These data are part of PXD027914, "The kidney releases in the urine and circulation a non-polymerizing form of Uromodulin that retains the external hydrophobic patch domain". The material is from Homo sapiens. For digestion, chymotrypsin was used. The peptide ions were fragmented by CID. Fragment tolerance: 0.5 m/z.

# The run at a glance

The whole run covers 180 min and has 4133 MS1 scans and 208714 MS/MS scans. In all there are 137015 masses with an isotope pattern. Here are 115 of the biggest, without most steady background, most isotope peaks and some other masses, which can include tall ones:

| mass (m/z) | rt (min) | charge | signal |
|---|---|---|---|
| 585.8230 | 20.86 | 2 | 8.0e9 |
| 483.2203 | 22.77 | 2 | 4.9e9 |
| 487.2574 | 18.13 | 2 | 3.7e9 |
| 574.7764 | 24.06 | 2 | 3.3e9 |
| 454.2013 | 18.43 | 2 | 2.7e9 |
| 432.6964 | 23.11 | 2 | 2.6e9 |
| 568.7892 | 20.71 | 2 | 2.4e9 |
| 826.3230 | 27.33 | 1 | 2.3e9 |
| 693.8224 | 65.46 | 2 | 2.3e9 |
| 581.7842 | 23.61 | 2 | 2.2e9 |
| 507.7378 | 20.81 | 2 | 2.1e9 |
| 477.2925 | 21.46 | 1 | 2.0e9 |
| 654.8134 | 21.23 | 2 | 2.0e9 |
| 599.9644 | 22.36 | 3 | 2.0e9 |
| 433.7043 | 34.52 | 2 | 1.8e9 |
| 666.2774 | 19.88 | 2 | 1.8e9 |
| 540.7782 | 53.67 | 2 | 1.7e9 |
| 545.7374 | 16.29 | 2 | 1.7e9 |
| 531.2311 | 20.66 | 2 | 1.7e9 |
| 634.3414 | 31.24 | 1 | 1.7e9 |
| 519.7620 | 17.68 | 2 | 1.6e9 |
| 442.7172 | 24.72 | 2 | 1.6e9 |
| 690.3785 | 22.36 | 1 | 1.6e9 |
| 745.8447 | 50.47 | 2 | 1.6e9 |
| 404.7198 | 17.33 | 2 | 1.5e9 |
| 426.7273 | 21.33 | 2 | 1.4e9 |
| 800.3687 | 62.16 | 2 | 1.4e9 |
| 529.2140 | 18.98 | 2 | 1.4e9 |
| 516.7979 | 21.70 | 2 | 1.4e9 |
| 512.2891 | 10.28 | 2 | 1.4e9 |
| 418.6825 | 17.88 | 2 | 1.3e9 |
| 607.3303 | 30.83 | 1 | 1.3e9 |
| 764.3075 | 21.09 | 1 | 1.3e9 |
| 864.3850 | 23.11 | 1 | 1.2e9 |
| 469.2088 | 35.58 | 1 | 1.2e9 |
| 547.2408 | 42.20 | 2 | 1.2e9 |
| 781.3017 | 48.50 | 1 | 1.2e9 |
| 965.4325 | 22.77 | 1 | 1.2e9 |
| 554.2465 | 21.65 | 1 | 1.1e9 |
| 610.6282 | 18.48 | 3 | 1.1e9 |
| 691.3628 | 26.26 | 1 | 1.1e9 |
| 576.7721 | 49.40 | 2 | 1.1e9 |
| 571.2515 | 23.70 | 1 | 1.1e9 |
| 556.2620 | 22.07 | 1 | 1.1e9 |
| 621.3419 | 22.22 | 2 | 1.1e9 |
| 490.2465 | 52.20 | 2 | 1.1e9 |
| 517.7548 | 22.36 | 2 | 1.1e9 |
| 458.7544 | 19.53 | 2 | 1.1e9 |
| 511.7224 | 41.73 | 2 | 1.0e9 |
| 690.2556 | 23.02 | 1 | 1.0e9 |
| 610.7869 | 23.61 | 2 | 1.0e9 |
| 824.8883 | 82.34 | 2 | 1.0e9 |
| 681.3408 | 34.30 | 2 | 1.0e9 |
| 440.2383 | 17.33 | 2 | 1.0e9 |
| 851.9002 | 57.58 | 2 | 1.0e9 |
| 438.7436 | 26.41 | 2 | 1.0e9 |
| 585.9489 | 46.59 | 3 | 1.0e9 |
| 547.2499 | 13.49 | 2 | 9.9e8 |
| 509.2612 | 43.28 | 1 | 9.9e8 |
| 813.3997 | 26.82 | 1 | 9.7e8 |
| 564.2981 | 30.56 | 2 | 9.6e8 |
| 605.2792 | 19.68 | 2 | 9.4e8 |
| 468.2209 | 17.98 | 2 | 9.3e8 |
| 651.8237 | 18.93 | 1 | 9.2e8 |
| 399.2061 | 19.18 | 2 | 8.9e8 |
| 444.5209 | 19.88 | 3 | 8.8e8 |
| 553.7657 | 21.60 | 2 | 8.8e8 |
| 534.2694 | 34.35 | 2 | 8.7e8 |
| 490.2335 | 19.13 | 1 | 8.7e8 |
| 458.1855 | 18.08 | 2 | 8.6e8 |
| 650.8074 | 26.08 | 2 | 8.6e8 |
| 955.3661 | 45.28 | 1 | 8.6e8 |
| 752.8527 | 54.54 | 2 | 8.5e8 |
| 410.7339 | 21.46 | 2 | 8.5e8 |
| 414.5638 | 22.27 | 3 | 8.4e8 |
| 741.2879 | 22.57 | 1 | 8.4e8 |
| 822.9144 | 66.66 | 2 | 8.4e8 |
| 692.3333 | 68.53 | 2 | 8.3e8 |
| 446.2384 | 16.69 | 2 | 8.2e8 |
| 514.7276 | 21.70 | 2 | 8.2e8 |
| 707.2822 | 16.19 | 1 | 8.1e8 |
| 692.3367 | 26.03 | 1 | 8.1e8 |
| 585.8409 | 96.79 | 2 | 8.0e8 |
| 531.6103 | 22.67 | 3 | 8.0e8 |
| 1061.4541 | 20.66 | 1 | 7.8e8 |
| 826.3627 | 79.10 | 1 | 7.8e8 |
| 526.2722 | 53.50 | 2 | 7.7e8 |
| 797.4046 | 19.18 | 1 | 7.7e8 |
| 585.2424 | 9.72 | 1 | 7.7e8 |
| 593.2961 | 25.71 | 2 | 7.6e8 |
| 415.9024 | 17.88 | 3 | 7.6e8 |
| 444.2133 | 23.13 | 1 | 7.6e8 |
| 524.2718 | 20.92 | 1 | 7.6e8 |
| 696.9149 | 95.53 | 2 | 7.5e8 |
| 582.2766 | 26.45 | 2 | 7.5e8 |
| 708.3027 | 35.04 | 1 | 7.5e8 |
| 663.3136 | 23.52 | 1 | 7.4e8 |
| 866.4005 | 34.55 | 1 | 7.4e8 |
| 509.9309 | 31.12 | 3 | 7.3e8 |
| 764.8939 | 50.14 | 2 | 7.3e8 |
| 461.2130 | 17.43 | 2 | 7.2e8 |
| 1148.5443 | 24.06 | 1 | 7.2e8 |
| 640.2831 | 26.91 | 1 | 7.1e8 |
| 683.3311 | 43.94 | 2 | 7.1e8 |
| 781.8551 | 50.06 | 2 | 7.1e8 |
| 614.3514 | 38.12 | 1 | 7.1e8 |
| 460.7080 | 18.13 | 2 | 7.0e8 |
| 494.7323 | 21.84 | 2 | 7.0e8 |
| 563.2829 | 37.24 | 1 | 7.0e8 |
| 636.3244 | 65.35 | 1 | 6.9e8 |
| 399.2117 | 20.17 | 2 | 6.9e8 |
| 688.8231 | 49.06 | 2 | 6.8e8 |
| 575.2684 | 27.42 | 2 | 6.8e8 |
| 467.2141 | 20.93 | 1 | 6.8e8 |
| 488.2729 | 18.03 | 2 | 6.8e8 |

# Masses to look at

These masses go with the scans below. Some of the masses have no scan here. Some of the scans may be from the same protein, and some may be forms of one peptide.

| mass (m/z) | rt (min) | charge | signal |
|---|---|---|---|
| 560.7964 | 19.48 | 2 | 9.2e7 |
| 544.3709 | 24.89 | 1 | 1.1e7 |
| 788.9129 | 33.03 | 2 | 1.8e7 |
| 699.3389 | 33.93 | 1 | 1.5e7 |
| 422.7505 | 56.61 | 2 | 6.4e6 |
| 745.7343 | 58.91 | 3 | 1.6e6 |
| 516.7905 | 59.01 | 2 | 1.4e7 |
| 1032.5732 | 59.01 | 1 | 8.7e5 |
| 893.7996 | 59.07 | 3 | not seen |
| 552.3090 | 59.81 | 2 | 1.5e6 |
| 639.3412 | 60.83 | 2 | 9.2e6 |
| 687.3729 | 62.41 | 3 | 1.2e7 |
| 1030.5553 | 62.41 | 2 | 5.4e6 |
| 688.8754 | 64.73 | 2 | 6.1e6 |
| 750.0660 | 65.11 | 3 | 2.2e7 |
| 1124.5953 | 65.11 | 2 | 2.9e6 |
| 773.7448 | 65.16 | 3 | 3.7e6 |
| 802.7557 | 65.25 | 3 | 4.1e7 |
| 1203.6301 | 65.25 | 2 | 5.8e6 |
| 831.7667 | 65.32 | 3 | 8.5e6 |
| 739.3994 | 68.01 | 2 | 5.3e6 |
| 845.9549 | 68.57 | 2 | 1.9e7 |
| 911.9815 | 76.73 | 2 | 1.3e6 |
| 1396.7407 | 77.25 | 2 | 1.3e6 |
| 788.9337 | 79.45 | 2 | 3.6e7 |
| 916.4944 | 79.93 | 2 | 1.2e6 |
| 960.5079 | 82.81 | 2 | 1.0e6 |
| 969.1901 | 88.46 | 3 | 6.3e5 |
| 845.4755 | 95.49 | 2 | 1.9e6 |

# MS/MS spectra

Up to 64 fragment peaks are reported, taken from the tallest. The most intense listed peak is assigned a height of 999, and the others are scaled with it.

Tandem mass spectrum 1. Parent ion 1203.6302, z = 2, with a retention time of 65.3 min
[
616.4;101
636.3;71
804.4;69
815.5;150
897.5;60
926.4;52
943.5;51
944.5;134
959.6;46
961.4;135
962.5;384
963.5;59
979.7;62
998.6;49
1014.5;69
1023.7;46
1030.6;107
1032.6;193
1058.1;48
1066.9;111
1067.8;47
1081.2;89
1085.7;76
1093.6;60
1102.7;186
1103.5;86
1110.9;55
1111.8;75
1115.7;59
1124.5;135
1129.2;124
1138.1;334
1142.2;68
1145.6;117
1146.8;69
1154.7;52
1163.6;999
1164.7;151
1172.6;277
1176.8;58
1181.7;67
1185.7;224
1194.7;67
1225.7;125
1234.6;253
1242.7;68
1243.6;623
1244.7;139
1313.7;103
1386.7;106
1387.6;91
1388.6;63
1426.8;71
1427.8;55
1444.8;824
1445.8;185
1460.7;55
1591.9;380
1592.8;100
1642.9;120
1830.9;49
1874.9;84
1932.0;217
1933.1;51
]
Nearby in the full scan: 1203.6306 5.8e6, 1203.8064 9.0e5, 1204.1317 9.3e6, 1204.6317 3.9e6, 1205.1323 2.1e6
Putative peptide: SASTKGPSVFPLAPSSKSTSGGTAAL
Confidence: almost certain
Competing matches: -
Source protein: Immunoglobulin gamma-1 heavy chain (P0DOX5)
Marked peaks: 1163.6 = y13; 1444.8 = y16; 1243.6 = b13; 962.5 = b10; 1591.9 = y17; 1138.1 = b25++; 1172.6 = b12; 1234.6 = y14; 1932.0 = y21; 1102.7 = b24++; 1445.8 = y16 iso1; 1164.7 = y13 iso1; 815.5 = b9; 1244.7 = b13 iso1; 961.4 = y11-H2O; 1124.5 = y24++; 944.5 = b10-H2O; 1225.7 = b13-H2O; 1642.9 = b17; 1145.6 = y13-H2O; 1030.6 = y22++; 1592.8 = y17 iso1; 1081.2 = y23++; 1874.9 = y20; 1426.8 = y16-H2O; 1194.7 = precursor-H2O++; 1115.7 = y24-H2O++; 963.5 = b10 iso1; 1154.7 = b12-H2O; 1933.1 = y21 iso1; 1830.9 = b19; 959.6 = b20++

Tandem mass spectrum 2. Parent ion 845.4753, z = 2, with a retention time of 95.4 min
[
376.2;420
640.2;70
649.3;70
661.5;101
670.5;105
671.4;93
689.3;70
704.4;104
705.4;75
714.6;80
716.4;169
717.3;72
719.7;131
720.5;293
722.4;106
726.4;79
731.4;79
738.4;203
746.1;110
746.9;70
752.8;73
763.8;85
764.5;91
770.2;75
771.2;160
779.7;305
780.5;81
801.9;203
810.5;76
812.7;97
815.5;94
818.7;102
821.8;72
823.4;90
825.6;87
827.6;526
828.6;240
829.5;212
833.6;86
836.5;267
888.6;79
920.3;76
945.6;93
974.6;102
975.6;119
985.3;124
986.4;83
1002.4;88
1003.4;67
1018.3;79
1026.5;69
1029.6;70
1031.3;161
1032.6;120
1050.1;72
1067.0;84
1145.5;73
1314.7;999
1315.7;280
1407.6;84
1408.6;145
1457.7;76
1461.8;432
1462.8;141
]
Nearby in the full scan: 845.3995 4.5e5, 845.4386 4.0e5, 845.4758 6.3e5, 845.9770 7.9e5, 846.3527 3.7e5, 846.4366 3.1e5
Putative peptide: LVTVSSASTKGPSVFPL
Confidence: almost certain
Competing matches: -
Source protein: Immunoglobulin gamma-1 heavy chain (P0DOX5)
Marked peaks: 1314.7 = b14; 1461.8 = b15; 376.2 = y3; 779.7 = b16++ or y16-H2O++; 1315.7 = b14 iso1; 836.5 = precursor-H2O++; 716.4 = y7; 1462.8 = b15 iso1; 1032.6 = y10; 974.6 = b10; 945.6 = y9; 717.3 = y7 iso1; 689.3 = y14++; 640.2 = b7-H2O

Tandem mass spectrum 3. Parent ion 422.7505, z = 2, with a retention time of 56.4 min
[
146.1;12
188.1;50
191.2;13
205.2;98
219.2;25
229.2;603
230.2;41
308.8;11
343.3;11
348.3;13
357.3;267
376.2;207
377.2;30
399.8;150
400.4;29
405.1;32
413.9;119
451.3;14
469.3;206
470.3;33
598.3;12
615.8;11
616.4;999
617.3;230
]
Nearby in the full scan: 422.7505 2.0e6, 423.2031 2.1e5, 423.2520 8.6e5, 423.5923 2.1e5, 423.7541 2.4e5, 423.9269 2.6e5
Against scan 2, the neutral mass is about 845.45 Da lighter. Recurring here: scan 2's y3. Shifted by that mass: scan 2's b14 to 469.3 (b5 here), b15 to 616.4 (b6 here).
Putative peptide: KGPSVFPL
Confidence: highly likely
Competing matches: -
Source protein: Immunoglobulin gamma-1 heavy chain (P0DOX5) (or a close relative)
Marked peaks: 616.4 = b6; 229.2 = y2; 357.3 = b7++; 617.3 = b6 iso1; 376.2 = y3; 469.3 = b5; 413.9 = precursor-H2O++; 470.3 = b5 iso1; 377.2 = y3 iso1

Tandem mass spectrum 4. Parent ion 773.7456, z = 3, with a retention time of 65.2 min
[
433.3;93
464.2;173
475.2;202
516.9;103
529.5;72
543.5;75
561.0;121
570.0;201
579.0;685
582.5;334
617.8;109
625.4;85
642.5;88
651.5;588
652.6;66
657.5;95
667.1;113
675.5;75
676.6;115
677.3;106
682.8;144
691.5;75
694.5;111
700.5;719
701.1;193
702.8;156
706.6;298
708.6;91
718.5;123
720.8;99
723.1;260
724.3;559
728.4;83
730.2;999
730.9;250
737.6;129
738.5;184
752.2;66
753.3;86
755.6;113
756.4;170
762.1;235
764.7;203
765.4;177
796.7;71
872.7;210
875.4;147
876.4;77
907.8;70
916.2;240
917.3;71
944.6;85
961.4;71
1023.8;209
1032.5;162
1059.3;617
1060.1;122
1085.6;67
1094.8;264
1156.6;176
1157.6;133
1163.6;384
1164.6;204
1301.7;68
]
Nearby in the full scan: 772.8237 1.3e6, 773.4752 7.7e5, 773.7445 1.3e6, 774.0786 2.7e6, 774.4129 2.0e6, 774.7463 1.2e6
Against scan 1, this peptide measures about 87.03 Da lighter. The peaks in common include that scan's y13. Moved by the same mass, divided by the ion's charge: that scan's b9 to 728.4 (b8 here), b10 to 875.4 (b9 here), b12 to 1085.6 (b11 here), b13 to 1156.6 (b12 here), b20++ to 916.2 (b19++ here).
Putative peptide: ASTKGPSVFPLAPSSKSTSGGTAAL
Confidence: almost certain
Competing matches: -
Source protein: Immunoglobulin gamma-1 heavy chain (P0DOX5) (or a close relative)
Marked peaks: 730.2 = b24+++; 579.0 = b12++; 1059.3 = b23++; 1163.6 = y13; 582.5 = y13++; 1094.8 = b24++; 723.1 = y16++; 916.2 = b19++; 872.7 = b18++; 1023.8 = b22++; 1164.6 = y13 iso1; 570.0 = b12-H2O++; 1156.6 = b12; 875.4 = b9; 1157.6 = b12 iso1; 617.8 = y14++; 677.3 = y8; 944.6 = b20++ or a10; 728.4 = b8; 876.4 = b9 iso1; 543.5 = b11++; 796.7 = y17++; 961.4 = y11-H2O; 1085.6 = b11

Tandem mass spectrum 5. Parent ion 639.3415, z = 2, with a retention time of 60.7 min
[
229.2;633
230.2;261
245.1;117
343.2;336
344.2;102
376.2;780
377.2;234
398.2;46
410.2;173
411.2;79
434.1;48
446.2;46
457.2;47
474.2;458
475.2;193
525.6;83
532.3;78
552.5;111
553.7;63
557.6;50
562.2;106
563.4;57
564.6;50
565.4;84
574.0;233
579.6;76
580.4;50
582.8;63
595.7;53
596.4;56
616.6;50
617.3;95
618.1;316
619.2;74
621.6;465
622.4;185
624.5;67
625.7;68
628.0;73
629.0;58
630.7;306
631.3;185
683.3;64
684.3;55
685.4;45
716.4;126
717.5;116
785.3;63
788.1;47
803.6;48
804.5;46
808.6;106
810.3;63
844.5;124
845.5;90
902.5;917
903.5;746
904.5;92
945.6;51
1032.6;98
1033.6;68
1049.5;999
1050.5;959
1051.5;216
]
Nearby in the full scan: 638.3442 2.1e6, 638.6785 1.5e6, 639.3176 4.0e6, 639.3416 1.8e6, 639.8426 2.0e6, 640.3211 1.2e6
Against scan 2, this peptide measures about 412.27 Da lighter. The peaks in common include scan 2's y3, y7, y9 and y10. Moved by the same mass: scan 2's b14 to 902.5 (b10 here), b15 to 1049.5 (b11 here).
Putative peptide: SSASTKGPSVFPL
Confidence: almost certain
Competing matches: -
Source protein: Immunoglobulin gamma-1 heavy chain (P0DOX5)
Marked peaks: 1049.5 = b11; 902.5 = b10; 376.2 = y3; 229.2 = y2; 630.7 = precursor-H2O++; 377.2 = y3 iso1; 574.0 = b12++; 631.3 = precursor-NH3++; 716.4 = y7; 844.5 = y8; 552.5 = y11++; 562.2 = y5 or b6; 1032.6 = y10; 525.6 = b11++; 1033.6 = y10 iso1; 945.6 = y9; 434.1 = b5; 457.2 = y4-H2O

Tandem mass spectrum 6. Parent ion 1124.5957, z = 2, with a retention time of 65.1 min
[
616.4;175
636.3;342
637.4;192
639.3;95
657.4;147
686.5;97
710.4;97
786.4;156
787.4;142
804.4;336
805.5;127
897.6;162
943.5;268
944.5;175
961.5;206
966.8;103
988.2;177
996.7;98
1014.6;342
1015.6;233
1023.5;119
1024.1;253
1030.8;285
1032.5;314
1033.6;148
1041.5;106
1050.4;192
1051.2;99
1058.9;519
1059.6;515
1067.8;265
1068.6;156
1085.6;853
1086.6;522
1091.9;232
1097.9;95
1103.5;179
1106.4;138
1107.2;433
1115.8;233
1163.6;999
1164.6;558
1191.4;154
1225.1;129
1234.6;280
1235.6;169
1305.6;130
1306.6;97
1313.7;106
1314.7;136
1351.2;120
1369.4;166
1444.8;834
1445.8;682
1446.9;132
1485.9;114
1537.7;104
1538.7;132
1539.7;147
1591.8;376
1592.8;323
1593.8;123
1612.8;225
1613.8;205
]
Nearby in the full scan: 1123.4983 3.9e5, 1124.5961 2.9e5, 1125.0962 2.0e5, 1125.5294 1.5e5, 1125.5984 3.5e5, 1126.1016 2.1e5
Relative to scan 4, this peptide measures about 71.04 Da lighter. The peaks in common include scan 4's y13. Shifted by that mass: scan 4's b8 to 657.4 (b7 here), b9 to 804.4 (b8 here), b11 to 1014.6 (b10 here), b12 to 1085.6 (b11 here).
Putative peptide: STKGPSVFPLAPSSKSTSGGTAAL
Confidence: highly likely
Competing matches: -
Source protein: Immunoglobulin gamma-1 heavy chain (P0DOX5) (or a close relative)
Marked peaks: 1163.6 = y13; 1085.6 = b11; 1444.8 = y16; 1445.8 = y16 iso1; 1164.6 = y13 iso1; 1086.6 = b11 iso1; 1591.8 = y17; 1014.6 = b10; 804.4 = b8; 1592.8 = y17 iso1; 1030.8 = y22++; 1234.6 = y14; 1015.6 = b10 iso1; 1115.8 = precursor-H2O++; 961.5 = y11-H2O; 1235.6 = y14 iso1; 786.4 = b8-H2O; 657.4 = b7; 805.5 = b8 iso1; 966.8 = y21++; 639.3 = b7-H2O

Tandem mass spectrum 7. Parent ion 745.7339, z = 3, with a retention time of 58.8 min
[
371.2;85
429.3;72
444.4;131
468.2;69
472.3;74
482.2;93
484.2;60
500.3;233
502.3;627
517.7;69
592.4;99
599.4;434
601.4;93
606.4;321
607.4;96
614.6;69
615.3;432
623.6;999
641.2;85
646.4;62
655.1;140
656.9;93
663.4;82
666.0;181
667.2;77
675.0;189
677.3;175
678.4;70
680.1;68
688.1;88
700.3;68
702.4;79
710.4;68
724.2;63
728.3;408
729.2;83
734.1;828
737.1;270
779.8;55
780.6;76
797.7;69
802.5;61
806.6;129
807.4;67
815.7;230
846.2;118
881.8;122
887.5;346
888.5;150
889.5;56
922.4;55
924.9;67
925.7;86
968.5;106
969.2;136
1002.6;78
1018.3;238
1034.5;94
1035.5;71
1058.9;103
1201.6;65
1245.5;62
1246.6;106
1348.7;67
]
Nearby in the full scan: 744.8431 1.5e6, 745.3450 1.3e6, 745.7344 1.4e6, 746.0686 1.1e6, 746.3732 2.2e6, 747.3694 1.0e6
Putative peptide: VTVSSASTKGPSVFPLAPSSKST
Confidence: almost certain
Competing matches: -
Source protein: Immunoglobulin gamma-1 heavy chain (P0DOX5)
Marked peaks: 887.5 = y9; 606.4 = y6; 1018.3 = y21++; 815.7 = b17++; 675.0 = b14++; 666.0 = b14-H2O++; 677.3 = y7; 888.5 = y9 iso1; 444.4 = y9++; 806.6 = b17-H2O++; 881.8 = y18++; 846.2 = y17++; 968.5 = y20++; 1058.9 = b22++; 592.4 = b13-H2O++; 607.4 = y6 iso1; 1034.5 = y10; 601.4 = b13++; 688.1 = y14++; 1035.5 = y10 iso1; 678.4 = y7 iso1; 517.7 = y10++; 924.9 = y19++; 1348.7 = b14; 1201.6 = b13; 802.5 = y16++; 779.8 = b16++

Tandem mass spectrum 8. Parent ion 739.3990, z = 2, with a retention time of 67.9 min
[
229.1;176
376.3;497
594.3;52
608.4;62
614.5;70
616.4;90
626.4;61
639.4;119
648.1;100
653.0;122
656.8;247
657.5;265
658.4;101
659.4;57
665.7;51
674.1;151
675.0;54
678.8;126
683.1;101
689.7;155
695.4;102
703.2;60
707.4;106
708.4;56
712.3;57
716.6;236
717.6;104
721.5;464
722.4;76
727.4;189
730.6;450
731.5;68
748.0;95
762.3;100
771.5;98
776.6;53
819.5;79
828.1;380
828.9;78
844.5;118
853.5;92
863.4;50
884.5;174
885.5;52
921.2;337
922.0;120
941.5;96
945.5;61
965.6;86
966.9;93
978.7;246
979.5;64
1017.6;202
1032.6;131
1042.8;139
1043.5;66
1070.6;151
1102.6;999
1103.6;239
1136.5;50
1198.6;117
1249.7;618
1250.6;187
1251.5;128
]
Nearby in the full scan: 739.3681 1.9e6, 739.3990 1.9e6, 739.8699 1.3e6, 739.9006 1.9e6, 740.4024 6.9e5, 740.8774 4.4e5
Relative to scan 5, the neutral mass is about 200.12 Da heavier. Shared peaks include scan 5's y2, y3, y8, y9 and y10. Moved by the same mass, divided by the ion's charge: scan 5's b10 to 1102.6 (b12 here), b11 to 1249.7 (b13 here), b12++ to 674.1 (b14++ here).
Putative peptide: TVSSASTKGPSVFPL
Confidence: almost certain
Competing matches: -
Source protein: Immunoglobulin gamma-1 heavy chain (P0DOX5)
Marked peaks: 1102.6 = b12; 1249.7 = b13; 376.3 = y3; 730.6 = precursor-H2O++; 1103.6 = y11; 1250.6 = b13 iso1; 229.1 = y2; 674.1 = b14++; 1032.6 = y10; 639.4 = y13++; 844.5 = y8; 762.3 = b8; 616.4 = b7-H2O; 819.5 = b9; 945.5 = y9; 659.4 = y6

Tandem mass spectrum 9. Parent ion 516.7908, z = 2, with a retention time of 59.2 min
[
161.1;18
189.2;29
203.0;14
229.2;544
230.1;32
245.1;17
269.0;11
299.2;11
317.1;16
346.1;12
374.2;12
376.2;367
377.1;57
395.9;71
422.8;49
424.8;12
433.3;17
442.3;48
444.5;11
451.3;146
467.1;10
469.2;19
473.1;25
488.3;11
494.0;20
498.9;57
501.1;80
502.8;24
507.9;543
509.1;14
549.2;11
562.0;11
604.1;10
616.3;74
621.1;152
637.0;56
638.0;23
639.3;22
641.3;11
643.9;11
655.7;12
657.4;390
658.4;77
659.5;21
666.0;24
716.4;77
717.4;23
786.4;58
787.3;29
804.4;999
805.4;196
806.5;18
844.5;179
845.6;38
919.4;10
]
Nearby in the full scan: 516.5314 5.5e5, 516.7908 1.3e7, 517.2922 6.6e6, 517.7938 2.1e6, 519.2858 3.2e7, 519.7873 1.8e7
Compared with scan 3, this peptide measures about 188.08 Da heavier. Shared peaks include that scan's y2 and y3. Moved by the same mass, divided by the ion's charge: scan 3's b5 to 657.4 (b7 here), b6 to 804.4 (b8 here), b7++ to 451.3 (b9++ here).
Putative peptide: STKGPSVFPL
Confidence: almost certain
Competing matches: -
Source protein: Immunoglobulin gamma-1 heavy chain (P0DOX5) (or a close relative)
Marked peaks: 804.4 = b8; 229.2 = y2; 507.9 = precursor-H2O++; 657.4 = b7; 376.2 = y3; 805.4 = b8 iso1; 844.5 = y8; 451.3 = b9++; 716.4 = y7; 658.4 = b7 iso1; 786.4 = b8-H2O; 377.1 = y3 iso1; 422.8 = y8++; 845.6 = y8 iso1; 189.2 = b2; 717.4 = y7 iso1; 639.3 = b7-H2O

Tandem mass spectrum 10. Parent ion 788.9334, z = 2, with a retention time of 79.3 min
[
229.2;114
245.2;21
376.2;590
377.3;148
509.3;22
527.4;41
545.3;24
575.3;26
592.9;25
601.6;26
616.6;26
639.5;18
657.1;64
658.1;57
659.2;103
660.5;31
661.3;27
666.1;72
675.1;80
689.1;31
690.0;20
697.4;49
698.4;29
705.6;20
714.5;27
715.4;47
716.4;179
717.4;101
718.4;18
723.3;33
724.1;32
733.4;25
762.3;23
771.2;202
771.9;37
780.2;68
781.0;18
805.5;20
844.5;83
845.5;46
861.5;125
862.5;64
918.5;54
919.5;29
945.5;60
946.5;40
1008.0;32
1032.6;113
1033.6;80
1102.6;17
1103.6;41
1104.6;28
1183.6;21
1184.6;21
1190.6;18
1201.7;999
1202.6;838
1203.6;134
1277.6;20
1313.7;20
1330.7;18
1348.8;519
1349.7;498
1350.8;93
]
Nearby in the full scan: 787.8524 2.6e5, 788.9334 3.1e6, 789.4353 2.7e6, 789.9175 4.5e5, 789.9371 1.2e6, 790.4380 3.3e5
Compared with scan 8, this peptide measures about 99.07 Da heavier. Shared peaks include scan 8's y2, y3, y6, y8, y9, y10 and y11. Moved by the same mass, divided by the ion's charge: that scan's b8 to 861.5 (b9 here), b9 to 918.5 (b10 here), b12 to 1201.7 (b13 here), b13 to 1348.8 (b14 here), y13++ to 689.1 (y14++ here).
Putative peptide: VTVSSASTKGPSVFPL
Confidence: almost certain
Competing matches: -
Source protein: Immunoglobulin gamma-1 heavy chain (P0DOX5)
Marked peaks: 1201.7 = b13; 1202.6 = b13 iso1; 376.2 = y3; 1348.8 = b14; 1349.7 = b14 iso1; 716.4 = y7; 377.3 = y3 iso1; 861.5 = b9; 229.2 = y2; 1032.6 = y10; 659.2 = y6; 717.4 = y7 iso1; 844.5 = y8; 1033.6 = y10 iso1; 862.5 = b9 iso1; 945.5 = y9; 918.5 = b10; 715.4 = b8-H2O; 845.5 = y8 iso1; 1103.6 = y11; 527.4 = b6-H2O; 946.5 = y9 iso1; 689.1 = y14++; 919.5 = b10 iso1; 1104.6 = y11 iso1; 733.4 = b8; 545.3 = b6; 1183.6 = b13-H2O; 1277.6 = y13; 1190.6 = y12; 1330.7 = b14-H2O; 1102.6 = b12

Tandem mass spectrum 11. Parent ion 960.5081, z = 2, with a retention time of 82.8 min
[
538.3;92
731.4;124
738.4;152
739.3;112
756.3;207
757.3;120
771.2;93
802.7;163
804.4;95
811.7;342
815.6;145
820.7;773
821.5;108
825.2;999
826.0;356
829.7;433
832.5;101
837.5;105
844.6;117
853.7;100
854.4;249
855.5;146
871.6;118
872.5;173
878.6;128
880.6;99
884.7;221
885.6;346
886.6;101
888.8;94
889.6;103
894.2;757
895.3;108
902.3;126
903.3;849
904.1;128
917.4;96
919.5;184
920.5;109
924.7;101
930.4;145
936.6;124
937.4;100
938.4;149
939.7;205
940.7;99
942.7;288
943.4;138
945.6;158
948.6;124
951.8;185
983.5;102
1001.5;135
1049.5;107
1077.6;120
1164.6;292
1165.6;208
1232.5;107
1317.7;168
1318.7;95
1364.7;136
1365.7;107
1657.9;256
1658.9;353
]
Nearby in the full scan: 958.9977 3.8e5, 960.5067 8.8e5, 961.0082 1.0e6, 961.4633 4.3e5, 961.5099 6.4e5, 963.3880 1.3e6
Putative peptide: GQGTLVTVSSASTKGPSVFP
Confidence: almost certain
Competing matches: -
Source protein: Immunoglobulin gamma-1 heavy chain (P0DOX5)
Marked peaks: 903.3 = b19++; 829.7 = b18++; 1164.6 = y12; 1657.9 = b18; 1165.6 = y12 iso1; 756.3 = b8; 919.5 = y9; 1317.7 = b14; 738.4 = b8-H2O; 1364.7 = y14; 1001.5 = b11; 731.4 = y7; 1077.6 = y11; 757.3 = b8 iso1; 920.5 = y9 iso1; 1365.7 = y14 iso1; 983.5 = b11-H2O; 832.5 = y8; 1318.7 = b14 iso1; 538.3 = b6-H2O

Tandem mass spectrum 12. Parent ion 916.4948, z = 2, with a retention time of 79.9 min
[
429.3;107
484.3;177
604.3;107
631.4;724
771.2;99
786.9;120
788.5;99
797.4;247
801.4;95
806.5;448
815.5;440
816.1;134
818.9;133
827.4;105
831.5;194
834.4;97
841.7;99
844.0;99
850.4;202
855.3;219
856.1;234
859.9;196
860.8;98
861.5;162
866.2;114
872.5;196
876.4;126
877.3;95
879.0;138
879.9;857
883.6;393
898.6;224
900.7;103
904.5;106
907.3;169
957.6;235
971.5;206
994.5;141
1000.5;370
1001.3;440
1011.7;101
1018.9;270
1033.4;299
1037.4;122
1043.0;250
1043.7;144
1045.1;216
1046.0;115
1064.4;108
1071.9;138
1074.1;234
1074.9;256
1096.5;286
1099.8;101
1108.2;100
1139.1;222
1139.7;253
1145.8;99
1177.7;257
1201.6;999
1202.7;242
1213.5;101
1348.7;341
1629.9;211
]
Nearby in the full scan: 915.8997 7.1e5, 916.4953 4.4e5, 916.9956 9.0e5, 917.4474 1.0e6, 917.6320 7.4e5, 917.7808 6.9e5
Against scan 10, the neutral mass is about 255.12 Da heavier. Shared peaks include that scan's b9, b13 and b14. Shifted by that mass: that scan's y2 to 484.3 (y5 here), y3 to 631.4 (y6 here), y7 to 971.5 (y10 here), y8 to 1099.8 (y11 here).
Putative peptide: VTVSSASTKGPSVFPLAPS
Confidence: highly likely
Competing matches: -
Source protein: Immunoglobulin gamma-1 heavy chain (P0DOX5)
Marked peaks: 1201.6 = b13; 631.4 = y6; 815.5 = b17++; 1348.7 = b14; 1202.7 = b13 iso1; 1629.9 = b17; 971.5 = y10; 484.3 = y5; 907.3 = precursor-H2O++; 861.5 = b9; 604.3 = a7; 1099.8 = y11

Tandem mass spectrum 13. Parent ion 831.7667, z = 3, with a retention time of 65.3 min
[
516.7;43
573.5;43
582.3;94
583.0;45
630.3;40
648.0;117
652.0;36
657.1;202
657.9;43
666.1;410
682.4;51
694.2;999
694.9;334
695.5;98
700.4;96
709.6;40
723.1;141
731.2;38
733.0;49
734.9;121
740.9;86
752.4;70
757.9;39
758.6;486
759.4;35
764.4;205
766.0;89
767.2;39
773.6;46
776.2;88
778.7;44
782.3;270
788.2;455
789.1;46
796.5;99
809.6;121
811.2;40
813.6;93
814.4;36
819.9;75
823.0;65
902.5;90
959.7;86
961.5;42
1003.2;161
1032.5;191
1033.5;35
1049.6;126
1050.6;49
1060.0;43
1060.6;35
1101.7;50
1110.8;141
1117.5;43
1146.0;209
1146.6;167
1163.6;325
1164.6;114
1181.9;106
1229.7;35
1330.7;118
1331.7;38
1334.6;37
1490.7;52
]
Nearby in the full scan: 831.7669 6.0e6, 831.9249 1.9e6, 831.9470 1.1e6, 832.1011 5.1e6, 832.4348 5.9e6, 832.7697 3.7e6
Compared with scan 1, this peptide measures about 87.03 Da heavier. Shared peaks include scan 1's y13. Moved by the same mass, divided by the ion's charge: scan 1's b9 to 902.5 (b10 here), b10 to 1049.6 (b11 here), b13 to 1330.7 (b14 here), b20++ to 1003.2 (b21++ here), b24++ to 1146.0 (b25++ here).
Putative peptide: SSASTKGPSVFPLAPSSKSTSGGTAAL
Confidence: almost certain
Competing matches: -
Source protein: Immunoglobulin gamma-1 heavy chain (P0DOX5)
Marked peaks: 788.2 = b26+++; 666.1 = b14++; 1163.6 = y13; 1146.0 = b25++; 764.4 = y9; 657.1 = b14-H2O++; 1032.5 = b11-NH3; 1146.6 = b12; 1003.2 = b21++; 1110.8 = b24++; 723.1 = y16++; 1049.6 = b11; 1330.7 = b14; 1164.6 = y13 iso1; 1181.9 = b26++; 796.5 = y17++; 582.3 = y13++; 902.5 = b10; 740.9 = b24+++; 959.7 = b20++; 1101.7 = b24-H2O++; 1050.6 = b11 iso1; 1060.0 = b23++; 961.5 = y11-H2O; 630.3 = b13++; 757.9 = b16++; 1331.7 = b14 iso1; 1033.5 = b11-NH3 iso1

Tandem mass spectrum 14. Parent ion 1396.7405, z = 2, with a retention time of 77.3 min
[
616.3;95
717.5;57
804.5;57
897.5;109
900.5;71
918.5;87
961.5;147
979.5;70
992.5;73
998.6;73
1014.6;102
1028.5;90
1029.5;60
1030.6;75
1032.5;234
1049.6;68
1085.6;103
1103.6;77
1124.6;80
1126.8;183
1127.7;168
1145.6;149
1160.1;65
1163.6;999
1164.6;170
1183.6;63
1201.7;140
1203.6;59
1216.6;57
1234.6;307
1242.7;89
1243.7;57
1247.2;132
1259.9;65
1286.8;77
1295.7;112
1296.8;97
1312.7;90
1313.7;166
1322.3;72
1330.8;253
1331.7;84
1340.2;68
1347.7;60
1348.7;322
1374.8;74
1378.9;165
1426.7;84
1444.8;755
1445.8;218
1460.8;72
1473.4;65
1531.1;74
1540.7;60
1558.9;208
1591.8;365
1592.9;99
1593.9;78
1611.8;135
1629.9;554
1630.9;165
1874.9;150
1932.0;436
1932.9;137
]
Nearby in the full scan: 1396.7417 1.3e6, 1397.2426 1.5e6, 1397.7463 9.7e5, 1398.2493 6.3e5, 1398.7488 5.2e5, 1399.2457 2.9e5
Relative to scan 13, this peptide measures about 299.19 Da heavier. Shared peaks include that scan's y13. Moved by the same mass, divided by the ion's charge: that scan's b10 to 1201.7 (b13 here), b11 to 1348.7 (b14 here), b12 to 1445.8 (b15 here), b14 to 1629.9 (b17 here), b25++ to 1295.7 (b28++ here).
Putative peptide: VTVSSASTKGPSVFPLAPSSKSTSGGTAAL
Confidence: almost certain
Competing matches: -
Source protein: Immunoglobulin gamma-1 heavy chain (P0DOX5)
Marked peaks: 1163.6 = y13; 1444.8 = y16; 1629.9 = b17; 1932.0 = y21; 1591.8 = y17; 1348.7 = b14; 1234.6 = y14; 1330.8 = b14-H2O or y15-NH3; 1445.8 = b15; 1558.9 = b16; 1164.6 = y13 iso1; 1630.9 = b17 iso1; 1874.9 = y20; 1145.6 = y13-H2O; 961.5 = y11-H2O; 1201.7 = b13; 1932.9 = y21 iso1; 1611.8 = b17-H2O; 1247.2 = y27++; 1295.7 = b28++; 1085.6 = b12-NH3; 1592.9 = y17 iso1; 918.5 = b10; 1426.7 = y16-H2O; 1124.6 = y24++; 1030.6 = y22++; 998.6 = b11-NH3; 900.5 = b10-H2O; 979.5 = y11; 1160.1 = y25++; 1183.6 = b13-H2O; 1540.7 = b16-H2O; 1203.6 = y26++; 1216.6 = y14-H2O

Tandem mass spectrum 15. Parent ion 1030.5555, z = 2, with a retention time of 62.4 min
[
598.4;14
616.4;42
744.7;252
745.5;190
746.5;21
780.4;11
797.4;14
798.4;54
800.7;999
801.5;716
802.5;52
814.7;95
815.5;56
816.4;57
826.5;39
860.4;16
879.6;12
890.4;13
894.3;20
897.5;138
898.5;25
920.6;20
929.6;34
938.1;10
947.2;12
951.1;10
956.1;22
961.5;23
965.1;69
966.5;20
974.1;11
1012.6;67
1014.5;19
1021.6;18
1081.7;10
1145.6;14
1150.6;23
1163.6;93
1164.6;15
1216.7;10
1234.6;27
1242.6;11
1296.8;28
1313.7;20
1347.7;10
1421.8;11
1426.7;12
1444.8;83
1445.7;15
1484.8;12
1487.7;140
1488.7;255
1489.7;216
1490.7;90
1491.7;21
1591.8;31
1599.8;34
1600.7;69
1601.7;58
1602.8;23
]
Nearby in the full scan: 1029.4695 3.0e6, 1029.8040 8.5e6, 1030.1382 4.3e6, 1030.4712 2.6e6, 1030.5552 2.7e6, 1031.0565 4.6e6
Compared with scan 6, the neutral mass is about 188.08 Da lighter. Shared peaks include that scan's y13, y14, y16 and y17. Moved by the same mass: scan 6's b8 to 616.4 (b6 here), b10 to 826.5 (b8 here), b11 to 897.5 (b9 here).
Putative peptide: KGPSVFPLAPSSKSTSGGTAAL
Confidence: almost certain
Competing matches: -
Source protein: Immunoglobulin gamma-1 heavy chain (P0DOX5) (or a close relative)
Marked peaks: 897.5 = b9; 1163.6 = y13; 1444.8 = y16; 965.1 = b21++; 798.4 = a8; 616.4 = b6; 826.5 = b8; 1591.8 = y17; 1296.8 = b13; 1234.6 = y14; 898.5 = b9 iso1; 961.5 = y11-H2O; 1150.6 = b12-H2O; 1164.6 = y13 iso1; 1445.7 = y16 iso1; 1484.8 = b15; 1081.7 = b11

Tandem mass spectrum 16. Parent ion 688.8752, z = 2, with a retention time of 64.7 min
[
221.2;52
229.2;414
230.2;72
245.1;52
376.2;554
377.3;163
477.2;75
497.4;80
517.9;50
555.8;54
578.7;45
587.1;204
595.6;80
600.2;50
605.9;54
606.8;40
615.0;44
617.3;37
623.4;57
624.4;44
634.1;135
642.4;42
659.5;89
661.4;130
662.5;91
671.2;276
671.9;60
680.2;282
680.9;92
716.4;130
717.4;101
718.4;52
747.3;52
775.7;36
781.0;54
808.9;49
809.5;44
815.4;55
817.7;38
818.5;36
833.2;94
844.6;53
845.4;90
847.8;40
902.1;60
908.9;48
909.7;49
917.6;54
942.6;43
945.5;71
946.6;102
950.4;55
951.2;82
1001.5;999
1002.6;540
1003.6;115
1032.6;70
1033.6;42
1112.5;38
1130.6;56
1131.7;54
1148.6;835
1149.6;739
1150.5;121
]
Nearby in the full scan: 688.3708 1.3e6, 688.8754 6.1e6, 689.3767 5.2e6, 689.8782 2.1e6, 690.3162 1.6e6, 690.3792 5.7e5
Relative to scan 5, this peptide measures about 99.07 Da heavier. The peaks in common include scan 5's y2, y3, y7, y8 and y10. Shifted by that mass: that scan's b10 to 1001.5 (b11 here), b11 to 1148.6 (b12 here).
Putative peptide: VSSASTKGPSVFPL
Confidence: almost certain
Competing matches: -
Source protein: Immunoglobulin gamma-1 heavy chain (P0DOX5)
Marked peaks: 1001.5 = b11; 1148.6 = b12; 1149.6 = b12 iso1; 376.2 = y3; 1002.6 = b11 iso1; 229.2 = y2; 680.2 = precursor-H2O++; 377.3 = y3 iso1; 661.4 = b7; 716.4 = y7; 659.5 = y6; 1032.6 = y10; 1130.6 = b12-H2O; 815.4 = b9; 844.6 = y8; 718.4 = b8; 1033.6 = y10 iso1; 642.4 = y6-NH3

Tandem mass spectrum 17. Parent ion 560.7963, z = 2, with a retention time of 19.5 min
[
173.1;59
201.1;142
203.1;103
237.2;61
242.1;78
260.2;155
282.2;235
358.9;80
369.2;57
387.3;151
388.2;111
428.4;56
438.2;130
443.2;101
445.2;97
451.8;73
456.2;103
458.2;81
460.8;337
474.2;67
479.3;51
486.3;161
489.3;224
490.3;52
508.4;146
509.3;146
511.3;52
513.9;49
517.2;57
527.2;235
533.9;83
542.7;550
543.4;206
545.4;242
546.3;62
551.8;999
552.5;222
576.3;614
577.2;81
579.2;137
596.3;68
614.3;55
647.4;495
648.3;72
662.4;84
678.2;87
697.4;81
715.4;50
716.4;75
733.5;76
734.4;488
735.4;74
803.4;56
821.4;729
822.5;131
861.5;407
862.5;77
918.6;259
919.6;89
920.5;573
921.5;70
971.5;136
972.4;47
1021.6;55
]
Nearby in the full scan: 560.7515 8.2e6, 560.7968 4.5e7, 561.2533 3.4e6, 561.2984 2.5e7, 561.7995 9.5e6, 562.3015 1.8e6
Relative to scan 10, this peptide measures about 456.27 Da lighter. The peaks in common include that scan's b6, b8, b9 and b10. Shifted by that mass: scan 10's y6 to 203.1 (y2 here), y7 to 260.2 (y3 here), y8 to 388.2 (y4 here), y9 to 489.3 (y5 here), y10 to 576.3 (y6 here).
Putative peptide: VTVSSASTKGPS
Confidence: almost certain
Competing matches: -
Source protein: Immunoglobulin gamma-1 heavy chain (P0DOX5)
Marked peaks: 551.8 = precursor-H2O++; 821.4 = y9; 576.3 = y6; 920.5 = y10; 647.4 = y7; 734.4 = y8; 861.5 = b9; 460.8 = y10++; 918.6 = b10; 545.4 = b6; 282.2 = b3-H2O; 527.2 = b6-H2O; 489.3 = y5; 260.2 = y3; 387.3 = b4; 508.4 = b11++; 201.1 = b2; 822.5 = y9 iso1; 388.2 = y4; 203.1 = y2; 456.2 = b5-H2O; 919.6 = b10 iso1; 577.2 = y6 iso1; 242.1 = y3-H2O; 862.5 = b9 iso1; 733.5 = b8; 716.4 = y8-H2O; 735.4 = y8 iso1; 648.3 = y7 iso1; 921.5 = y10 iso1; 474.2 = b5; 546.3 = b6 iso1; 173.1 = a2; 369.2 = b4-H2O; 803.4 = y9-H2O; 1021.6 = y11; 614.3 = b7-H2O; 490.3 = y5 iso1; 511.3 = y11++; 715.4 = b8-H2O

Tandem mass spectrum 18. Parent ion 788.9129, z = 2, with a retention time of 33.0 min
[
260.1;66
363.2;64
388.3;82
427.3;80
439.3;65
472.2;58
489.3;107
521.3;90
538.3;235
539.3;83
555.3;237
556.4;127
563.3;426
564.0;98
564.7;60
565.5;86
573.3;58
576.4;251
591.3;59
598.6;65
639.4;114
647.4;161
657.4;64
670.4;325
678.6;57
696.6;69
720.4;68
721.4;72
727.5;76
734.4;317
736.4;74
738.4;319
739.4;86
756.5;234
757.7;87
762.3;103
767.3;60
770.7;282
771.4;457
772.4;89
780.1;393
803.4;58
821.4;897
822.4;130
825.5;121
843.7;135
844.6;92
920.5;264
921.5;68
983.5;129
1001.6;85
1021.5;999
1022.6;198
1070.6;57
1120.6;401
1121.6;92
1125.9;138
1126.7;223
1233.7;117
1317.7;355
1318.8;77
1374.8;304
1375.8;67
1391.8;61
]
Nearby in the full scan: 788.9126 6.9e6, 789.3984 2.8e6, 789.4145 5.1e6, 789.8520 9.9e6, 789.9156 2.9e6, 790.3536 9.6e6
Relative to scan 11, the neutral mass is about 343.19 Da lighter. The peaks in common include that scan's b8, b11 and b14. Moved by the same mass: that scan's y7 to 388.3 (y4 here), y8 to 489.3 (y5 here), y9 to 576.4 (y6 here), y11 to 734.4 (y8 here), y12 to 821.4 (y9 here).
Putative peptide: GQGTLVTVSSASTKGPS
Confidence: almost certain
Competing matches: -
Source protein: Immunoglobulin gamma-1 heavy chain (P0DOX5)
Marked peaks: 1021.5 = y11; 821.4 = y9; 1120.6 = y12; 780.1 = precursor-H2O++; 1317.7 = b14; 738.4 = b8-H2O; 734.4 = y8; 1374.8 = b15; 920.5 = y10; 576.4 = y6; 538.3 = b6-H2O; 756.5 = b8; 1022.6 = y11 iso1; 647.4 = y7; 822.4 = y9 iso1; 983.5 = b11-H2O; 556.4 = b6; 825.5 = b9-H2O; 1233.7 = y13; 639.4 = b7-H2O; 489.3 = y5; 1121.6 = y12 iso1; 757.7 = b8 iso1; 1001.6 = b11; 388.3 = y4; 1318.8 = b14 iso1; 736.4 = b16++; 696.6 = y15++; 921.5 = y10 iso1; 1375.8 = b15 iso1; 260.1 = y3; 439.3 = b5-H2O; 657.4 = b7; 1391.8 = y15; 472.2 = y5-NH3; 803.4 = y9-H2O; 1070.6 = b12-H2O

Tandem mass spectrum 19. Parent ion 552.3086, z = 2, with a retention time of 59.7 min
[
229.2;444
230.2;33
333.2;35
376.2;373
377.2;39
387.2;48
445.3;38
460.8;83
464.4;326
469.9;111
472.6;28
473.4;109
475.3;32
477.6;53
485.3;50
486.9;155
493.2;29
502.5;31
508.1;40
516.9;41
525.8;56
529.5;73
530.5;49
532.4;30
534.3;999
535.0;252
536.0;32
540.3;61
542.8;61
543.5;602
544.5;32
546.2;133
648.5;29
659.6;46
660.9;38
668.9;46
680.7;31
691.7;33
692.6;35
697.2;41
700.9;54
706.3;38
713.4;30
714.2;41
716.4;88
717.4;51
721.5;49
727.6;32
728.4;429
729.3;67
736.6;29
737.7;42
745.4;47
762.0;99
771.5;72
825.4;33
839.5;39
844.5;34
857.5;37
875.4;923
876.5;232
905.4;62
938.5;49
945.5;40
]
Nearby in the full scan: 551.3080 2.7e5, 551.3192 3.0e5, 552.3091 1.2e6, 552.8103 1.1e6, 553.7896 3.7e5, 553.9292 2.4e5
Compared with scan 9, the neutral mass is about 71.04 Da heavier. Recurring here: scan 9's y2, y3, y7 and y8. Moved by the same mass, divided by the ion's charge: that scan's b7 to 728.4 (b8 here), b8 to 875.4 (b9 here), b9++ to 486.9 (b10++ here).
Putative peptide: ASTKGPSVFPL
Confidence: almost certain
Competing matches: -
Source protein: Immunoglobulin gamma-1 heavy chain (P0DOX5) (or a close relative)
Marked peaks: 875.4 = b9; 543.5 = precursor-H2O++; 229.2 = y2; 728.4 = b8; 376.2 = y3; 464.4 = y9-H2O++; 876.5 = b9 iso1; 486.9 = b10++; 473.4 = y9++; 716.4 = y7; 729.3 = b8 iso1; 717.4 = y7 iso1; 945.5 = y9; 377.2 = y3 iso1; 445.3 = b5; 857.5 = b9-H2O; 844.5 = y8; 475.3 = y4

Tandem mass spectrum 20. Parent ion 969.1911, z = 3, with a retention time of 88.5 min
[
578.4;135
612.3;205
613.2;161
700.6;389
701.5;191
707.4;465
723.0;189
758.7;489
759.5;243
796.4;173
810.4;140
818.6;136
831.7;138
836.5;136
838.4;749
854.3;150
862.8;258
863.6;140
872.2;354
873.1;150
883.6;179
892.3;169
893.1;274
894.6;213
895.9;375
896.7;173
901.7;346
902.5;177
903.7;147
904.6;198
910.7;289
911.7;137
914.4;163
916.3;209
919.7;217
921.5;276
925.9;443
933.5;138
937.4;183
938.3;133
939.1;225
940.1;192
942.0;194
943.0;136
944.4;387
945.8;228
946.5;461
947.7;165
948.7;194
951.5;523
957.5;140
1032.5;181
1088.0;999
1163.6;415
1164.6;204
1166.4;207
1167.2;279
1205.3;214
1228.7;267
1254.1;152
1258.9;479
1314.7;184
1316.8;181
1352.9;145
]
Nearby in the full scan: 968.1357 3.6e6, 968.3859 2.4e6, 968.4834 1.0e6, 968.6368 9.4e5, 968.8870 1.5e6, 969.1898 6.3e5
Against scan 13, this peptide measures about 412.27 Da heavier. Recurring here: that scan's y13 and y17++. Shifted by that mass, divided by the ion's charge: scan 13's b10 to 1314.7 (b14 here), b13++ to 836.5 (b17++ here), b14++ to 872.2 (b18++ here), b24++ to 1316.8 (b28++ here).
Putative peptide: LVTVSSASTKGPSVFPLAPSSKSTSGGTAAL
Confidence: about even
Competing matches: -
Source protein: Immunoglobulin gamma-1 heavy chain (P0DOX5), if the peptide is right
Marked peaks: 1163.6 = y13; 872.2 = b18++; 1164.6 = y13 iso1; 1314.7 = b14; 1316.8 = b28++; 796.4 = y17++; 892.3 = y10; 957.5 = b10-NH3 or y21-H2O++; 836.5 = b17++

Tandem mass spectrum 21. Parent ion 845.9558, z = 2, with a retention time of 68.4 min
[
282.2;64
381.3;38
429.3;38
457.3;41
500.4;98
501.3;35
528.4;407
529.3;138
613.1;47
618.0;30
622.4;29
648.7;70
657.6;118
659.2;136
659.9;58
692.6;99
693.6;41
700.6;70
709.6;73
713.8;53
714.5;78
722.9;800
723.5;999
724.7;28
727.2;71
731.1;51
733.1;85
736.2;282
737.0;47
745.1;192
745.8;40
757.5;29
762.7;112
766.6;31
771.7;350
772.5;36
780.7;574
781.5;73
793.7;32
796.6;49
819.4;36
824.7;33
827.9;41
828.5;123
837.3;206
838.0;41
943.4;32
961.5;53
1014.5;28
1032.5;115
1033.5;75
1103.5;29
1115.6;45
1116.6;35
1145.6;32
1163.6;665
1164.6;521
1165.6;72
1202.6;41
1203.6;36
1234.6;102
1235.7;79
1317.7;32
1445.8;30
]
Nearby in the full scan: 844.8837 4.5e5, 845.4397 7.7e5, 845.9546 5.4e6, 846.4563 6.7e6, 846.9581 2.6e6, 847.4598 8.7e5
Against scan 15, the neutral mass is about 369.20 Da lighter. Shared peaks include scan 15's y13 and y14. Moved by the same mass, divided by the ion's charge: that scan's b8 to 457.3 (b4 here), b9 to 528.4 (b5 here), b15 to 1115.6 (b11 here), b21++ to 780.7 (b17++ here).
Putative peptide: VFPLAPSSKSTSGGTAAL
Confidence: almost certain
Competing matches: -
Source protein: Immunoglobulin gamma-1 heavy chain (P0DOX5) (or a close relative)
Marked peaks: 722.9 = y16++; 1163.6 = y13; 780.7 = b17++; 1164.6 = y13 iso1; 528.4 = b5; 745.1 = b16++; 529.3 = b5 iso1; 659.2 = y8-H2O or b14++; 1234.6 = y14; 500.4 = a5; 1235.7 = y14 iso1; 961.5 = y11-H2O; 796.6 = y17++; 1115.6 = b11; 457.3 = b4; 1202.6 = b12; 429.3 = a4; 1203.6 = b12 iso1; 1116.6 = b11 iso1; 1145.6 = y13-H2O; 618.0 = y14++; 1014.5 = b10

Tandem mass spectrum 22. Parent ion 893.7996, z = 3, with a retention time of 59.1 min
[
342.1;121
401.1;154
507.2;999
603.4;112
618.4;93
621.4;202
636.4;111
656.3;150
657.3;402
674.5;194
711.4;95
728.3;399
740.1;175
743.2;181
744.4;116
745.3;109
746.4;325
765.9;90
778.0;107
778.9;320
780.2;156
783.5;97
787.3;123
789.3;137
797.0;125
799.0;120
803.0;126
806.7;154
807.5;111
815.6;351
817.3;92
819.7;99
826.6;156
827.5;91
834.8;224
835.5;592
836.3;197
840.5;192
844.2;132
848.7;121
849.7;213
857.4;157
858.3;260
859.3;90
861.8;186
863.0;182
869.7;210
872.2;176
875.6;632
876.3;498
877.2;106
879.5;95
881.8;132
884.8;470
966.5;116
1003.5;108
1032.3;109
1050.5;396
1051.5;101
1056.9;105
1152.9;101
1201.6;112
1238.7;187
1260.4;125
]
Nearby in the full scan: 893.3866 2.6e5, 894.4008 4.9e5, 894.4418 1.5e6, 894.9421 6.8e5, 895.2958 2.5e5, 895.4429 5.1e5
Against scan 7, the neutral mass is about 444.20 Da heavier. Shared peaks include that scan's b13, b16++ and b17++. Moved by the same mass: that scan's y6 to 1050.5 (y12 here).
Putative peptide: VTVSSASTKGPSVFPLAPSSKSTSGGTAA
Confidence: highly likely
Competing matches: -
Source protein: Immunoglobulin gamma-1 heavy chain (P0DOX5)
Marked peaks: 1050.5 = y12; 815.6 = b17++; 740.1 = y16++ or b23+++; 780.2 = b16++; 789.3 = y17++; 881.8 = y19++; 1260.4 = b27++; 1201.6 = b13; 1051.5 = y12 iso1; 1152.9 = b24++

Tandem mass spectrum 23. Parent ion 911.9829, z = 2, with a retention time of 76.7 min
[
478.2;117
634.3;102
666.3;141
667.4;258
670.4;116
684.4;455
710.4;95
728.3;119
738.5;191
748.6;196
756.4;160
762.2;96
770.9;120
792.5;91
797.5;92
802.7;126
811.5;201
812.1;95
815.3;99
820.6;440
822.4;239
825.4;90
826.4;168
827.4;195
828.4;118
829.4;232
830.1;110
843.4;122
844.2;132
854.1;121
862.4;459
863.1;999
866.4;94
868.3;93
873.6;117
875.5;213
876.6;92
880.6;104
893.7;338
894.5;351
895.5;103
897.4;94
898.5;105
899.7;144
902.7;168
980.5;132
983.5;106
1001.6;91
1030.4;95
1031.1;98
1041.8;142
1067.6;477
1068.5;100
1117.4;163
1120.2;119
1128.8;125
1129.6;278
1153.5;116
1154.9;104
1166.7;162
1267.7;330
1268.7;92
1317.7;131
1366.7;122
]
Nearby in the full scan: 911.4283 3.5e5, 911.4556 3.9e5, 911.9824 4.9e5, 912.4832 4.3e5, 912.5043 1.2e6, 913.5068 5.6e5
Relative to scan 11, this peptide measures about 97.05 Da lighter. The peaks in common include that scan's b8, b11 and b14. Moved by the same mass: that scan's y7 to 634.3 (y6 here), y9 to 822.4 (y8 here), y11 to 980.5 (y10 here), y12 to 1067.6 (y11 here), y14 to 1267.7 (y13 here).
Putative peptide: GQGTLVTVSSASTKGPSVF
Confidence: almost certain
Competing matches: -
Source protein: Immunoglobulin gamma-1 heavy chain (P0DOX5)
Marked peaks: 1067.6 = y11; 893.7 = y9; 1267.7 = y13; 822.4 = y8; 738.5 = b8-H2O; 1166.7 = y12; 756.4 = b8; 980.5 = y10; 1317.7 = b14; 1366.7 = y14; 983.5 = b11-H2O; 634.3 = y6; 1068.5 = y11 iso1; 1268.7 = y13 iso1; 1001.6 = b11; 825.4 = b9-H2O

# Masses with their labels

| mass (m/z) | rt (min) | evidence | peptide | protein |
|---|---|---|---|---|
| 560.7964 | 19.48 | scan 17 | VTVSSASTKGPS | Immunoglobulin gamma-1 heavy chain (P0DOX5) |
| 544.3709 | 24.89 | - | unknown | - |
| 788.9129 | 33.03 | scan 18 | GQGTLVTVSSASTKGPS | Immunoglobulin gamma-1 heavy chain (P0DOX5) |
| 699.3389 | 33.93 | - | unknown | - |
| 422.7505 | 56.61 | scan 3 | KGPSVFPL | Immunoglobulin gamma-1 heavy chain (P0DOX5) (or a close relative) |
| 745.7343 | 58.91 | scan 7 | VTVSSASTKGPSVFPLAPSSKST | Immunoglobulin gamma-1 heavy chain (P0DOX5) |
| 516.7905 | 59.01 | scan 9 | STKGPSVFPL | Immunoglobulin gamma-1 heavy chain (P0DOX5) (or a close relative) |
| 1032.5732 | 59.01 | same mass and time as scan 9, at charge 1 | STKGPSVFPL | Immunoglobulin gamma-1 heavy chain (P0DOX5) (or a close relative) |
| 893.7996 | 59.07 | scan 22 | VTVSSASTKGPSVFPLAPSSKSTSGGTAA | Immunoglobulin gamma-1 heavy chain (P0DOX5) |
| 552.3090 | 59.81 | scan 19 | ASTKGPSVFPL | Immunoglobulin gamma-1 heavy chain (P0DOX5) (or a close relative) |
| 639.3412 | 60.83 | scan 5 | SSASTKGPSVFPL | Immunoglobulin gamma-1 heavy chain (P0DOX5) |
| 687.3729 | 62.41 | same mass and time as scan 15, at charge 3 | KGPSVFPLAPSSKSTSGGTAAL | Immunoglobulin gamma-1 heavy chain (P0DOX5) (or a close relative) |
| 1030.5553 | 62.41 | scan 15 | KGPSVFPLAPSSKSTSGGTAAL | Immunoglobulin gamma-1 heavy chain (P0DOX5) (or a close relative) |
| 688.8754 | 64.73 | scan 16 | VSSASTKGPSVFPL | Immunoglobulin gamma-1 heavy chain (P0DOX5) |
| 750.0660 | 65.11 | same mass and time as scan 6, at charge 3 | STKGPSVFPLAPSSKSTSGGTAAL | Immunoglobulin gamma-1 heavy chain (P0DOX5) (or a close relative) |
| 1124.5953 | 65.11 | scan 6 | STKGPSVFPLAPSSKSTSGGTAAL | Immunoglobulin gamma-1 heavy chain (P0DOX5) (or a close relative) |
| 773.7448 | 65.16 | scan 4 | ASTKGPSVFPLAPSSKSTSGGTAAL | Immunoglobulin gamma-1 heavy chain (P0DOX5) (or a close relative) |
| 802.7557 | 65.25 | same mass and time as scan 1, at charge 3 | SASTKGPSVFPLAPSSKSTSGGTAAL | Immunoglobulin gamma-1 heavy chain (P0DOX5) |
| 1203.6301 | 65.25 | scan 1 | SASTKGPSVFPLAPSSKSTSGGTAAL | Immunoglobulin gamma-1 heavy chain (P0DOX5) |
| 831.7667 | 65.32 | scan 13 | SSASTKGPSVFPLAPSSKSTSGGTAAL | Immunoglobulin gamma-1 heavy chain (P0DOX5) |
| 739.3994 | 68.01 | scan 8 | TVSSASTKGPSVFPL | Immunoglobulin gamma-1 heavy chain (P0DOX5) |
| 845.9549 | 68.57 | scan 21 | VFPLAPSSKSTSGGTAAL | Immunoglobulin gamma-1 heavy chain (P0DOX5) (or a close relative) |
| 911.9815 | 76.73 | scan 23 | GQGTLVTVSSASTKGPSVF | Immunoglobulin gamma-1 heavy chain (P0DOX5) |
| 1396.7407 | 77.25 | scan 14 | VTVSSASTKGPSVFPLAPSSKSTSGGTAAL | Immunoglobulin gamma-1 heavy chain (P0DOX5) |
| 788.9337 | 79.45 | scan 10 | VTVSSASTKGPSVFPL | Immunoglobulin gamma-1 heavy chain (P0DOX5) |
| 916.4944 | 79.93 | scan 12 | VTVSSASTKGPSVFPLAPS | Immunoglobulin gamma-1 heavy chain (P0DOX5) |
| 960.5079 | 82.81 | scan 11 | GQGTLVTVSSASTKGPSVFP | Immunoglobulin gamma-1 heavy chain (P0DOX5) |
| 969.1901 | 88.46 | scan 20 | LVTVSSASTKGPSVFPLAPSSKSTSGGTAAL (uncertain) | Immunoglobulin gamma-1 heavy chain (P0DOX5), if the peptide is right |
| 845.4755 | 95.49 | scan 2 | LVTVSSASTKGPSVFPL | Immunoglobulin gamma-1 heavy chain (P0DOX5) |

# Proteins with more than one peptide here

- Scans 1, 2, 3, 4, 5, 6, 7, 8, 9, 10, 11, 12, 13, 14, 15, 16, 17, 18, 19, 21, 22 and 23: 22 peptides of Immunoglobulin gamma-1 heavy chain (P0DOX5). These scans cover residues 110-144 of its 449 residues. 7 of the peptides could also come from a close relative. Scan 20 may belong here too.